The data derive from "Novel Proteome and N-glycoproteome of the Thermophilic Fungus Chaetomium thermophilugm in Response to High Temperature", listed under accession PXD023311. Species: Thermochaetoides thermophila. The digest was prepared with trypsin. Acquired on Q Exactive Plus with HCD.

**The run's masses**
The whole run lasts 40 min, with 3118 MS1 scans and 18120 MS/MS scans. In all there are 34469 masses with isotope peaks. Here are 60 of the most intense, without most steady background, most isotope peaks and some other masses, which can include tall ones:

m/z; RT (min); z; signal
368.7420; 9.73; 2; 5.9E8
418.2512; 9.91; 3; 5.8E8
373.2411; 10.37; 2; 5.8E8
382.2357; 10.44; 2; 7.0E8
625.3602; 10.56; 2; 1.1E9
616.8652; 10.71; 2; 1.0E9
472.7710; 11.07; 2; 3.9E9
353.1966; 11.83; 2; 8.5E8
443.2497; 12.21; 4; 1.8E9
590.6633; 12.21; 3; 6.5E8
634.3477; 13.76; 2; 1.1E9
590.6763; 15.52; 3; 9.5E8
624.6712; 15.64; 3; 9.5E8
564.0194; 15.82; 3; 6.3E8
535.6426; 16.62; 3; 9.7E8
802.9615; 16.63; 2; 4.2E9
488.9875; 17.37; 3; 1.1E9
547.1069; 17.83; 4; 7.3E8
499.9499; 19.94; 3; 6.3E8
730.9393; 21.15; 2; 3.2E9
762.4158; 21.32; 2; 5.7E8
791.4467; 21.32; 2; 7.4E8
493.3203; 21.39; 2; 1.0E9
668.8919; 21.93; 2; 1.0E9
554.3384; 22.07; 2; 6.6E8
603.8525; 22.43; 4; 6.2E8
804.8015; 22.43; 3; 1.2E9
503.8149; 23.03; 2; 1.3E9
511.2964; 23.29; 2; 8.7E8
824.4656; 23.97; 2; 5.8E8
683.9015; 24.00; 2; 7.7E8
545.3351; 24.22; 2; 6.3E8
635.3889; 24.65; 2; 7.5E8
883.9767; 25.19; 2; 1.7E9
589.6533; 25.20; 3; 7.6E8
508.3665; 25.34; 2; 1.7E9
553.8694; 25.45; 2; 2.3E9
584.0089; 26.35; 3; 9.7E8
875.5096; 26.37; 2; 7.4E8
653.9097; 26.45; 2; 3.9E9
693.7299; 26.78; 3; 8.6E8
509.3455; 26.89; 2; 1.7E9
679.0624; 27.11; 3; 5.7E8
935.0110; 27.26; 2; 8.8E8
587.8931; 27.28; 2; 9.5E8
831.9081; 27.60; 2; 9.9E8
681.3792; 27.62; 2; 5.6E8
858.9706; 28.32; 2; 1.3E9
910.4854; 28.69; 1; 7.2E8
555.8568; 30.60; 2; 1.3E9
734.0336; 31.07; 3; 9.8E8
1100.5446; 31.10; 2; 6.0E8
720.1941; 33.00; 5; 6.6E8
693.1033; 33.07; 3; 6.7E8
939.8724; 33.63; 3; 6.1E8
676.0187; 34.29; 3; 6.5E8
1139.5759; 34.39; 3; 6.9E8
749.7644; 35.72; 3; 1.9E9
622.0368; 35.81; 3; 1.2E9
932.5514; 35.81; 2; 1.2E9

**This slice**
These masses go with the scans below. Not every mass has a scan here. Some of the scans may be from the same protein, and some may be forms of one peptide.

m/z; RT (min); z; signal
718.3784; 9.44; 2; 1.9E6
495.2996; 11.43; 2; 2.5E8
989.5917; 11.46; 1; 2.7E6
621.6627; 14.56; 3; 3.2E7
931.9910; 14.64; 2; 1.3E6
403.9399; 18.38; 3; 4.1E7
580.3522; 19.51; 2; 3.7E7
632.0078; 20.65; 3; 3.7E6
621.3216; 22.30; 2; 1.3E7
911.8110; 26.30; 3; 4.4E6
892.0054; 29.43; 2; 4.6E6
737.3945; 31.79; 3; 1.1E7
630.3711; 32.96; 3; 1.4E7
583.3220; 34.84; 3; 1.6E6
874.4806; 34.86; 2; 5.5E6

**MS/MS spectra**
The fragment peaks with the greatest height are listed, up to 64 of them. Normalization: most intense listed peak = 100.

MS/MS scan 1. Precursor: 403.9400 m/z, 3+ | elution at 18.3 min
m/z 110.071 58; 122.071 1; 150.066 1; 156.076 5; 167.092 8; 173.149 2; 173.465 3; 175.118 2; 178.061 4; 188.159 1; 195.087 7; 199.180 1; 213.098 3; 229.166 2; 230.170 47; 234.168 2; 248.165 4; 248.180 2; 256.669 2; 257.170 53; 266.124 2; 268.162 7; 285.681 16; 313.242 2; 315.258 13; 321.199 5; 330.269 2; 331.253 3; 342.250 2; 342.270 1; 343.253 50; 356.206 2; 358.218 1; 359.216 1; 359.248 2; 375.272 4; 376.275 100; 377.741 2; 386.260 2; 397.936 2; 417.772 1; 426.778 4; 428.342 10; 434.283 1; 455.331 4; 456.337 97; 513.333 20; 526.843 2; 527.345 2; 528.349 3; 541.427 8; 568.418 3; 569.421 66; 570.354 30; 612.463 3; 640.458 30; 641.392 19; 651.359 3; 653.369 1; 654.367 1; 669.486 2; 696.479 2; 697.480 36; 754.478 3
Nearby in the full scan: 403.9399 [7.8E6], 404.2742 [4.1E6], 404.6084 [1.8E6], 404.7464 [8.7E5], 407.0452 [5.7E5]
Annotation:
110.071 immonium H
167.092 internal-GH-CO
195.087 internal-GH
230.170 whole tag
257.170 y2^2
266.124 internal-AGH
285.681 y3^2
315.258 a1
321.199 y4^2
343.253 b1
359.248 y1-NH3
376.275 y1
377.741 y5^2
397.936 precursor-H2O^3
417.772 b6^2
428.342 a2
434.283 y6^2
456.337 b2
513.333 y2
541.427 a3
569.421 b3
570.354 y3
612.463 a4
640.458 b4
641.392 y4
669.486 a5
697.480 b5
754.478 y5
Candidate: (tmt)-LLLAGHK(tmt)
Chance of being right: 0.99
Protein: Putative ubiquitin binding protein (CTHT_0004050, G0RZS8, Chaetomium thermophilum)

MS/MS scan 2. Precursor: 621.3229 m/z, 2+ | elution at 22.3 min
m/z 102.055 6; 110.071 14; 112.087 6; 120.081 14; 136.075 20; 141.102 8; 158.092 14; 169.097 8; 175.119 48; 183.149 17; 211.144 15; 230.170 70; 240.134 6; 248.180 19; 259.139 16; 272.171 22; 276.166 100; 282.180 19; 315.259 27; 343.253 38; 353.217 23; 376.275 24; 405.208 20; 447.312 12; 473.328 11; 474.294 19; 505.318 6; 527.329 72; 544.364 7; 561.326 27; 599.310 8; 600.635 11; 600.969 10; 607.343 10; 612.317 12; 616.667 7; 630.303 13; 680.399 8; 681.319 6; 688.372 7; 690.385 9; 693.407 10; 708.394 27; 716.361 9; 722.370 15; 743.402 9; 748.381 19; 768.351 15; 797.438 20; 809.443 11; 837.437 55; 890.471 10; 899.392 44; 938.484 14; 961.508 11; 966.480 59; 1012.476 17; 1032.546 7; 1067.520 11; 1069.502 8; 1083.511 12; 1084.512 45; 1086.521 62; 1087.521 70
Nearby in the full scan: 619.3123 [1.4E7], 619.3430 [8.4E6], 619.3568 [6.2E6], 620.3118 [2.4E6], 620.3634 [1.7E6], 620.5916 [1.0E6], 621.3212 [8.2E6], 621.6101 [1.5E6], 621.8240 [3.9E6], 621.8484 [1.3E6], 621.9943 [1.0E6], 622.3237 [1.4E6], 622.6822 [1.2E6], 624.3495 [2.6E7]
Annotation:
102.055 immonium E
112.087 immonium R-NH3
120.081 immonium F
158.092 y1-NH3
175.119 y1
230.170 whole tag
259.139 y2-NH3
276.166 y2
315.259 a1
343.253 b1
405.208 y3
474.294 b2
561.326 b3
612.317 precursor-H2O^2
680.399 a4
681.319 y5
690.385 b4-H2O
708.394 b4
768.351 y6
809.443 a5
837.437 b5
899.392 y7
938.484 a6
966.480 b6
1067.520 b7
Candidate: (tmt)-IMSFEETR
Chance of being right: 0.99
Protein: Uncharacterized protein (CTHT_0030620, G0S442, Chaetomium thermophilum)

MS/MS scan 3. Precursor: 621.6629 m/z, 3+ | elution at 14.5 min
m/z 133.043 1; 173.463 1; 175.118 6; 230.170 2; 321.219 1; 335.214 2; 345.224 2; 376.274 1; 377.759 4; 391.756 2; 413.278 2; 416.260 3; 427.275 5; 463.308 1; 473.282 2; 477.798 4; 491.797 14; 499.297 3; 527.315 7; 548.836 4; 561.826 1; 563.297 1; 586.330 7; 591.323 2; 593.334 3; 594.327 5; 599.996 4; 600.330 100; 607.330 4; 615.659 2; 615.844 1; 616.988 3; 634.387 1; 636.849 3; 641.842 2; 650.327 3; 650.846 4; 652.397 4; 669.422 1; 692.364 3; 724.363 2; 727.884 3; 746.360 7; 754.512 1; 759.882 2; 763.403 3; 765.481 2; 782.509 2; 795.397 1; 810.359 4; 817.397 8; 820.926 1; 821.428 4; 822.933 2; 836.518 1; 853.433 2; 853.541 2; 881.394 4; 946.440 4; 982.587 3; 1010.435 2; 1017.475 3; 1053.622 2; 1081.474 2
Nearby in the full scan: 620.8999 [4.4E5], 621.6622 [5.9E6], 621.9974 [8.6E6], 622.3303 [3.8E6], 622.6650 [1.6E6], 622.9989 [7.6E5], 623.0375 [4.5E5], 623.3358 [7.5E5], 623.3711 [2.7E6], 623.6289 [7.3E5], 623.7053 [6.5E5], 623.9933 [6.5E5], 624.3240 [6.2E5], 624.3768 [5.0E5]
Annotation:
133.043 immonium C(cam)
175.118 y1
230.170 whole tag
335.214 b4^2
345.224 y3
391.756 b5^2
416.260 y4
427.275 b6^2
491.797 b7^2
499.297 y5-CH4SO
527.315 b8^2
563.297 y5
586.330 y6-CH4SO
600.330 precursor-CH4SO^3
607.330 b9^2
615.659 precursor-H2O^3
641.842 b10-H2O^2
650.327 y6
650.846 b10^2
652.397 b4-NH3
669.422 b4
724.363 b11^2
746.360 y7-CH4SO
754.512 a5
759.882 b12^2
765.481 b5-NH3
782.509 b5
795.397 b13^2
810.359 y7
817.397 y8-CH4SO
836.518 b6-NH3
853.541 b6
881.394 y8
946.440 y9-CH4SO
982.587 b7
1010.435 y9
1017.475 y10-CH4SO
1053.622 b8
1081.474 y10
Candidate: (tmt)-RPVSIAEAC(cam)SM(ox)AAVR
Chance of being right: 0.99
Protein: Pyruvate kinase (CTHT_0017880, G0S2N6, Chaetomium thermophilum)

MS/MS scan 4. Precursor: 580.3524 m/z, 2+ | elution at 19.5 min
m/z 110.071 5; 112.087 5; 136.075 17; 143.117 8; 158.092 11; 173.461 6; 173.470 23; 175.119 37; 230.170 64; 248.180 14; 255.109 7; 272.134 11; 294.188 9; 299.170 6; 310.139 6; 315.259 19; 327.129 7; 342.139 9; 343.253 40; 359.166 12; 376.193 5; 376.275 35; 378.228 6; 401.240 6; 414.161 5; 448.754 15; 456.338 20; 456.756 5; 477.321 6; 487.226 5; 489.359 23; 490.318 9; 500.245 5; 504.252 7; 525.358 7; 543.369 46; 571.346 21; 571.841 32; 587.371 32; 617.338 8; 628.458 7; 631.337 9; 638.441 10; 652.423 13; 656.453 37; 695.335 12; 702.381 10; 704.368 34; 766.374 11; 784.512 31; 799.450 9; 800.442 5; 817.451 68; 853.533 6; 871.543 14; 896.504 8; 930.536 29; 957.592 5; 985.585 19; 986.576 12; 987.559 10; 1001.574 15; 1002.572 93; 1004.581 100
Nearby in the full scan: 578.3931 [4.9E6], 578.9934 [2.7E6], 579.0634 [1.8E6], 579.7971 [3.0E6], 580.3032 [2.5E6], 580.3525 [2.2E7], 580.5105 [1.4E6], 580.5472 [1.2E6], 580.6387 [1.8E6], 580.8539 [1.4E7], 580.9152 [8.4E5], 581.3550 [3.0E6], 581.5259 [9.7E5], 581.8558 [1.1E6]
Annotation:
112.087 immonium R-NH3
158.092 y1-NH3
175.119 y1
230.170 whole tag
272.134 y2-NH3
315.259 a1
343.253 b1
359.166 y3-NH3
376.193 y3
456.338 b2
487.226 y4-NH3
504.252 y4
525.358 b3-H2O
543.369 b3
571.346 precursor-H2O^2
571.841 precursor-NH3^2
617.338 y5
628.458 a4
638.441 b4-H2O
656.453 b4
704.368 y6
784.512 b5
817.451 y7
853.533 b6-H2O
871.543 b6
957.592 a7
985.585 b7
Candidate: (tmt)-LLSIQSNR
Chance of being right: 0.99
Protein: Protein phosphatase 1 regulatory subunit 7 (CTHT_0056940, G0SCE6, Chaetomium thermophilum)
Likely co-fragmented peptide: (tmt)-M(ox)FGNAPGGDSIQPPDPNK(tmt), 4+, precursor 579.80. Ions: y1 376.275, y2 490.318, y3 587.371, b4 695.335, b5 766.374, y5 799.450, y6 896.504

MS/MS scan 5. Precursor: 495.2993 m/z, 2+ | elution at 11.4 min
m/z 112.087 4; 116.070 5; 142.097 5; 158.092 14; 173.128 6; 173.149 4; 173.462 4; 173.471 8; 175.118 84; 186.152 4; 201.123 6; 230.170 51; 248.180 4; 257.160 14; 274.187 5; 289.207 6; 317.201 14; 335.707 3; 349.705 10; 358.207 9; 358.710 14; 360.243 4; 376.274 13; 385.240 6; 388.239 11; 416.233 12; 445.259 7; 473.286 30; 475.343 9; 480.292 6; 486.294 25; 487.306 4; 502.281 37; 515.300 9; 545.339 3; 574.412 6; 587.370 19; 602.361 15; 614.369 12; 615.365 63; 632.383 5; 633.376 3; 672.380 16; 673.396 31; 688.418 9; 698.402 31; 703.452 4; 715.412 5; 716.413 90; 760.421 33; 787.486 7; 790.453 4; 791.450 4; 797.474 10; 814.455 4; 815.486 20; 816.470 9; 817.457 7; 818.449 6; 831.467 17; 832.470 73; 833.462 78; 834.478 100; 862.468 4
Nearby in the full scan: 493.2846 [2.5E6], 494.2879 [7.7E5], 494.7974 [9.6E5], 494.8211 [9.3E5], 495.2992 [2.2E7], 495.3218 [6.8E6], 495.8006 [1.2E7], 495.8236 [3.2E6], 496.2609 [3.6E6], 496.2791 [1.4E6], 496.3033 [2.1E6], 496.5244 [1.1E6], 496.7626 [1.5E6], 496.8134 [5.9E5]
Annotation:
112.087 immonium R-NH3
158.092 y1-NH3
173.128 internal-TV-CO
175.118 y1
201.123 internal-TV
230.170 whole tag
257.160 y2-NH3
274.187 y2
289.207 a1
317.201 b1
358.207 y3-NH3
360.243 a2
388.239 b2
445.259 b3
486.294 precursor-H2O^2
502.281 b4
545.339 y5
587.370 a5
602.361 y6
615.365 b5
673.396 y7
688.418 a6
698.402 b6-H2O
716.413 b6
787.486 a7
797.474 b7-H2O
815.486 b7
Candidate: (tmt)-SAGGLTVR
Chance of being right: 0.99
Protein: 2-oxoisovalerate dehydrogenase subunit beta, mitochondrial (CTHT_0041430, P9WF02, Chaetomium thermophilum)

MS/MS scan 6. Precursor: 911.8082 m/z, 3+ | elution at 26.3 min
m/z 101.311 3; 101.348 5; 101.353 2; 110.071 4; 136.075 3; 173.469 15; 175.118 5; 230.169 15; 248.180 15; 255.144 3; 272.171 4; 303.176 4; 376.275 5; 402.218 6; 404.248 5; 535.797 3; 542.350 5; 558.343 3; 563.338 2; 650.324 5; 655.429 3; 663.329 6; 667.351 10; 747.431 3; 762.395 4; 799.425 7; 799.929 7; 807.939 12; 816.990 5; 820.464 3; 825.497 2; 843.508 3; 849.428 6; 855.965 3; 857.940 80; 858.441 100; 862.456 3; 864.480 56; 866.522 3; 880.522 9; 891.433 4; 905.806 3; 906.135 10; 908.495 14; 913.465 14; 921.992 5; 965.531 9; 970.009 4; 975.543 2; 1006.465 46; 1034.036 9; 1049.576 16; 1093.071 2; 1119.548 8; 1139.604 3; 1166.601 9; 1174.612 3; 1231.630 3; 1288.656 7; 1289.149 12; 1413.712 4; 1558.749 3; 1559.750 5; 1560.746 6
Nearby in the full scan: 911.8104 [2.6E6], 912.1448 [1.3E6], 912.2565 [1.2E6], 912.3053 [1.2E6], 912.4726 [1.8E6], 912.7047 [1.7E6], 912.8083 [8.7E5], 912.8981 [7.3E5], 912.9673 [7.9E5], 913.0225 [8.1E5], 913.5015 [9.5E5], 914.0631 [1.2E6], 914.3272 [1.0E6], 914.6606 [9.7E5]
Annotation:
175.118 y1
230.169 whole tag
255.144 y2-NH3
272.171 y2
402.218 b2
650.324 y6-NH3
663.329 b4
667.351 y6
762.395 b5
799.425 y14-NH3^2
799.929 y14-NH3^2 iso1
807.939 y14^2
864.480 y15^2
891.433 b6
905.806 precursor-H2O^3
906.135 precursor-NH3^3
908.495 y8
913.465 b14^2
921.992 y16^2
970.009 b15^2
1006.465 b7
1034.036 b16^2
1093.071 y19^2
1119.548 b8
1166.601 y20^2
1174.612 b19^2
1231.630 b20^2
Candidate: (tmt)-GDFNVEDIPPLRQDLQPPSNPR
Chance of being right: 0.99
Protein: Putative ribosomal protein (CTHT_0062380, G0SE45, Chaetomium thermophilum)

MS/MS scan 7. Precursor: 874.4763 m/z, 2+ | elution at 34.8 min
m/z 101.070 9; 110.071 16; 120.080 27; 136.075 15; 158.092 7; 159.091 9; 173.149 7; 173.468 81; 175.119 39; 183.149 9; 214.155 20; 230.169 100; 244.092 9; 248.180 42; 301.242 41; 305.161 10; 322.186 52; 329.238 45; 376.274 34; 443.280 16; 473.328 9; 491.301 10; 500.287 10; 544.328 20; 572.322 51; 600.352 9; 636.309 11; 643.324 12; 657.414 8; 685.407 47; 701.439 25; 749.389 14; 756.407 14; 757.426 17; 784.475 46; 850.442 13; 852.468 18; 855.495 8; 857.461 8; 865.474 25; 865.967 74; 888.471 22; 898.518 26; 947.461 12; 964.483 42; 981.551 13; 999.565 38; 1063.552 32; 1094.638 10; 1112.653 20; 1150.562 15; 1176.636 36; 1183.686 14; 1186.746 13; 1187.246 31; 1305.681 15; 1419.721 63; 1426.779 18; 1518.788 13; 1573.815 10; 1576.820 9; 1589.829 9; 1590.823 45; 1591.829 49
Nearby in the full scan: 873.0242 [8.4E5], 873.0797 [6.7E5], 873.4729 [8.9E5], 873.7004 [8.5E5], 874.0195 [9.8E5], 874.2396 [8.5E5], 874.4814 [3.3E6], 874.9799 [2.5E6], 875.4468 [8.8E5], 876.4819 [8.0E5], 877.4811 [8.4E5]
Annotation:
120.080 immonium F
158.092 y1-NH3
175.119 y1
230.169 whole tag
244.092 internal-NE
301.242 a1
305.161 y2-NH3
322.186 y2
329.238 b1
443.280 b2
544.328 a3
572.322 b3
636.309 y5
657.414 a4
685.407 b4
749.389 y6
784.475 b5
850.442 y7
865.474 precursor-H2O^2
865.967 precursor-NH3^2
898.518 b6
947.461 y8-NH3
964.483 y8
981.551 b7-H2O
999.565 b7
1063.552 y9
1094.638 b8-H2O
1112.653 b8
1176.636 y10
1183.686 b9
1305.681 y11
1419.721 y12
1426.779 b11
Candidate: (tmt)-VNELVNTIANEFR
Chance of being right: 0.99
Protein: Putative rho guanyl-nucleotide exchange factor (CTHT_0036870, G0S7M6, Chaetomium thermophilum)

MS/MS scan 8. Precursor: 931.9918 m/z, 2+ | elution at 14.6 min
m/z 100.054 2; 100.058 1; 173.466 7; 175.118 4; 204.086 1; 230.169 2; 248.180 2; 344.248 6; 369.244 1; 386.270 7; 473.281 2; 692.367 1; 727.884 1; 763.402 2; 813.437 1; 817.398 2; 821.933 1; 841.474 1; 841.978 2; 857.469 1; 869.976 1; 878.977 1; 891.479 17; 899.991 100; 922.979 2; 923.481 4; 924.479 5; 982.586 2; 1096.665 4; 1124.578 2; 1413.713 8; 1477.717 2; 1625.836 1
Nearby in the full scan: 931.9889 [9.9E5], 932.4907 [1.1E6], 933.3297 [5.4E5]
Annotation:
175.118 y1
230.169 whole tag
386.270 b1
817.398 y8-CH4SO
899.991 precursor-CH4SO^2
922.979 precursor-H2O^2
923.481 precursor-NH3^2
982.586 b7
1413.713 y14-CH4SO
1477.717 y14
Candidate: (tmt)-RPVSIAEAC(cam)SM(ox)AAVR
Chance of being right: 0.60
Protein: Pyruvate kinase (CTHT_0017880, G0S2N6, Chaetomium thermophilum), if the peptide is right

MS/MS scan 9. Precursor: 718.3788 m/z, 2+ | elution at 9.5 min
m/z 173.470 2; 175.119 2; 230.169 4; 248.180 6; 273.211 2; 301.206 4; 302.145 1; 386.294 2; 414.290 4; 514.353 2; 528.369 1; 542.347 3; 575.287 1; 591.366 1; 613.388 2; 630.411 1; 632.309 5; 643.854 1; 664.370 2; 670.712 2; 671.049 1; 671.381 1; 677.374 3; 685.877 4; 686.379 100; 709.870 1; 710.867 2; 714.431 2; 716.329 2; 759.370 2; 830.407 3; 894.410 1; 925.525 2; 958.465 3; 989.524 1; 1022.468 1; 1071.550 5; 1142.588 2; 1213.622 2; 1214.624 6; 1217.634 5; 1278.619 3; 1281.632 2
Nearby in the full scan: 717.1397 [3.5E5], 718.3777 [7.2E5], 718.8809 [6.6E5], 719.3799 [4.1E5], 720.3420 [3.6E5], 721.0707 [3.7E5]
Annotation:
175.119 y1
230.169 whole tag
273.211 a1
301.206 b1
302.145 y3-NH3
386.294 a2
414.290 b2
514.353 a3
542.347 b3
575.287 y6
613.388 b4
686.379 precursor-CH4SO^2
709.870 precursor-NH3^2
714.431 b5
759.370 y8-CH4SO
830.407 y9-CH4SO
894.410 y9
925.525 b8-CH4SO
958.465 y10-CH4SO
989.524 b8
1022.468 y10
1071.550 y11-CH4SO
Candidate: (tmt)-ALQATM(ox)GAQGSR
Chance of being right: 0.90
Protein: Putative ubiquitin binding protein (CTHT_0004050, G0RZS8, Chaetomium thermophilum)

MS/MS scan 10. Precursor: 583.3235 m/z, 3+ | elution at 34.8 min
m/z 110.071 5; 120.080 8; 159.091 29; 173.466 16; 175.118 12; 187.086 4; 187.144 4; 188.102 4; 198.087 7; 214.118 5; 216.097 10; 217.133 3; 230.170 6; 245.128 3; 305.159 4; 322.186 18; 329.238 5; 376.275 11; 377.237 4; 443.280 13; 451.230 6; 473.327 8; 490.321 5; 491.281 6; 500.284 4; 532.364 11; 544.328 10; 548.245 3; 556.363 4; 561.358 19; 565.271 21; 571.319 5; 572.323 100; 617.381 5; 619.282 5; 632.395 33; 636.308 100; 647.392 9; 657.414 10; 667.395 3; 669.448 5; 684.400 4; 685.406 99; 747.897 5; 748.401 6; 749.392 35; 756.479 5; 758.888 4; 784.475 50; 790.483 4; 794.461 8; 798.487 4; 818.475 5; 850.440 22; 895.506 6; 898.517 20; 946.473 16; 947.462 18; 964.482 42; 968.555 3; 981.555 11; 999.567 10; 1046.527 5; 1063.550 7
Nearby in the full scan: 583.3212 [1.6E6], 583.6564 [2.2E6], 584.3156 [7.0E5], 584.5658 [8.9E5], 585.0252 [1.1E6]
Same neutral mass as scan 7, at another charge and at about the same time. Recurring here: scan 7's b7, y1, y2, y5, y6, y7, y8 and y9.
Annotation:
120.080 immonium F
175.118 y1
188.102 internal-NT-CO
198.087 internal-NT-H2O
214.118 internal-VN
216.097 internal-NT
230.170 whole tag
305.159 y2-NH3
322.186 y2
329.238 b1
443.280 b2
451.230 y3
544.328 a3
548.245 y4-NH3
565.271 y4
572.323 b3
619.282 y5-NH3
636.308 y5
657.414 a4
667.395 b4-H2O
685.406 b4
749.392 y6
756.479 a5
784.475 b5
850.440 y7
898.517 b6
946.473 y8-H2O
947.462 y8-NH3
964.482 y8
981.555 b7-H2O
999.567 b7
1046.527 y9-NH3
1063.550 y9
Candidate: (tmt)-VNELVNTIANEFR
Chance of being right: 0.99
Protein: Putative rho guanyl-nucleotide exchange factor (CTHT_0036870, G0S7M6, Chaetomium thermophilum)

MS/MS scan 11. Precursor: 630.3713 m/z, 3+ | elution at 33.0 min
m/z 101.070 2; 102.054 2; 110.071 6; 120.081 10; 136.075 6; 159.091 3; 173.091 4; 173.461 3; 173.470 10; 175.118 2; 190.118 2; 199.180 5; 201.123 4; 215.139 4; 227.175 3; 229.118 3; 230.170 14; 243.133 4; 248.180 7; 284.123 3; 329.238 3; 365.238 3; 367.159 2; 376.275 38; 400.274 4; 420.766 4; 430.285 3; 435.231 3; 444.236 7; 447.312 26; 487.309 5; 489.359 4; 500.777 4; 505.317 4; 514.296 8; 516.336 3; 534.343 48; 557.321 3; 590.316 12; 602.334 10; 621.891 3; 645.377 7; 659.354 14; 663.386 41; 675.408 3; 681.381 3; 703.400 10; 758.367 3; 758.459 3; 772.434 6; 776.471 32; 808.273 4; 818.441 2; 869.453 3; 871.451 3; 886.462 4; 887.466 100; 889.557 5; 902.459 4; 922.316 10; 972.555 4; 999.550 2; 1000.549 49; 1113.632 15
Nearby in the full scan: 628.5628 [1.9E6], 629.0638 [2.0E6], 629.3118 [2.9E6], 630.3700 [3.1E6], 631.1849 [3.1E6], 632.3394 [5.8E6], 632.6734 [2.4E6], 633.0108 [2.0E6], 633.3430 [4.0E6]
Annotation:
102.054 immonium E
199.180 internal-II-CO
201.123 internal-LD-CO
215.139 internal-LE-CO
227.175 internal-II
229.118 internal-LD
230.170 whole tag
243.133 internal-LE
329.238 b1
376.275 y1
400.274 b2
430.285 y2-NH3
447.312 y2
487.309 b3
516.336 y3-H2O
534.343 y3
602.334 b4
645.377 y4-H2O
659.354 b5
663.386 y4
758.459 y5-H2O
772.434 b6
776.471 y5
869.453 b7-H2O
887.466 b7
889.557 y6
972.555 a8
1000.549 b8
1113.632 b9
Candidate: (tmt)-VASN(deam)GLDIILESAK(tmt)
Chance of being right: 0.99
Protein: 3-hydroxy-3-methylglutaryl coenzyme A reductase (CTHT_0055290, G0SBZ0, Chaetomium thermophilum)

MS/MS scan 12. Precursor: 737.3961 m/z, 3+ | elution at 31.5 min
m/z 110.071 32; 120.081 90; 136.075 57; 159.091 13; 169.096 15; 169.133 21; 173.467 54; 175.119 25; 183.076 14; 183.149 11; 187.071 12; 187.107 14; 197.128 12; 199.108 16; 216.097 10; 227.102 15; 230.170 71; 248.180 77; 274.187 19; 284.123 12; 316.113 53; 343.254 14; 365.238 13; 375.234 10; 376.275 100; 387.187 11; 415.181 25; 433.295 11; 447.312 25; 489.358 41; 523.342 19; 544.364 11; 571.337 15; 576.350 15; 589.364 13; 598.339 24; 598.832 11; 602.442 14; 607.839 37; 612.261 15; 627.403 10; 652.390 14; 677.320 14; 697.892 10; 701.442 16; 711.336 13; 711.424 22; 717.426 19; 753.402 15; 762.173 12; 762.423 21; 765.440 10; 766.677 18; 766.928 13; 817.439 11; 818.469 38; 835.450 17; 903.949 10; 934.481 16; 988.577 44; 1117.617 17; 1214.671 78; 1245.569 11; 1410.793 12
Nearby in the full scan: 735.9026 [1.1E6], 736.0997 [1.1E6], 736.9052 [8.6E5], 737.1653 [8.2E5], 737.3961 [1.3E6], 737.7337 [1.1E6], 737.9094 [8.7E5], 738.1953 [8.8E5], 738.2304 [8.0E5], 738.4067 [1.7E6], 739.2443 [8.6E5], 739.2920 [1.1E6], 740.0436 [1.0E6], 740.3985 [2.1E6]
Annotation:
175.119 y1
183.076 b2-H2O
284.123 internal-PEG
316.113 b3
375.234 y3
387.187 a4
415.181 b4
589.364 y5
598.832 y11-H2O^2
607.839 y11^2
612.261 b6-H2O
717.426 y6
818.469 y7
988.577 y9
1117.617 y10
1214.671 y11
1410.793 y13
Candidate: (ac)-SADVQSVAPVPEGLTQTLSIR
Chance of being right: 0.90
Protein: Uncharacterized protein (CTHT_0030620, G0S442, Chaetomium thermophilum)

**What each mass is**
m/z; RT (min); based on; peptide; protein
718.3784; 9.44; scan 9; (tmt)-ALQATM(ox)GAQGSR; Putative ubiquitin binding protein (G0RZS8)
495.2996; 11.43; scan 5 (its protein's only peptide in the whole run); (tmt)-SAGGLTVR; CTHT_0041430 (rests on one peptide)
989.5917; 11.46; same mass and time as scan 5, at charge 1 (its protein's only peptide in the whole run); (tmt)-SAGGLTVR; CTHT_0041430 (rests on one peptide)
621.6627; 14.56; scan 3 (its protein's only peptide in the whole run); (tmt)-RPVSIAEAC(cam)SM(ox)AAVR; Pyruvate kinase (G0S2N6) (rests on one peptide)
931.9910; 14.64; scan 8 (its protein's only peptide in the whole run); (tmt)-RPVSIAEAC(cam)SM(ox)AAVR (uncertain); Pyruvate kinase (G0S2N6), if the peptide is right (rests on one peptide)
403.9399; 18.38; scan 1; (tmt)-LLLAGHK(tmt); Putative ubiquitin binding protein (G0RZS8)
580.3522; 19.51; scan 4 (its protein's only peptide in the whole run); (tmt)-LLSIQSNR; Protein phosphatase 1 regulatory subunit 7 (G0SCE6) (rests on one peptide)
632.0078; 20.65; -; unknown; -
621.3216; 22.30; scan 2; (tmt)-IMSFEETR; Uncharacterized protein (G0S442)
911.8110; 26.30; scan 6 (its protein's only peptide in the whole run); (tmt)-GDFNVEDIPPLRQDLQPPSNPR; Putative ribosomal protein (G0SE45) (rests on one peptide)
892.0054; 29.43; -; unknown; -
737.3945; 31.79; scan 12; (ac)-SADVQSVAPVPEGLTQTLSIR; Uncharacterized protein (G0S442)
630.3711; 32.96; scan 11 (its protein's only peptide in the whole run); (tmt)-VASN(deam)GLDIILESAK(tmt); 3-hydroxy-3-methylglutaryl coenzyme A reductase (G0SBZ0) (rests on one peptide)
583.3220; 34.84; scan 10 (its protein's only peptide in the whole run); (tmt)-VNELVNTIANEFR; Putative rho guanyl-nucleotide exchange factor (G0S7M6) (rests on one peptide)
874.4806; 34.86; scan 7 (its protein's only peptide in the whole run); (tmt)-VNELVNTIANEFR; Putative rho guanyl-nucleotide exchange factor (G0S7M6) (rests on one peptide)

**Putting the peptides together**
- Scans 1 and 9: 2 peptides of Putative ubiquitin binding protein (CTHT_0004050, G0RZS8, Chaetomium thermophilum). These scans cover residues 526-532 and 547-558 of its 803 residues.
- Scans 2 and 12: 2 peptides of Uncharacterized protein (CTHT_0030620, G0S442, Chaetomium thermophilum). These scans cover residues 2-22 and 141-148 of its 167 residues.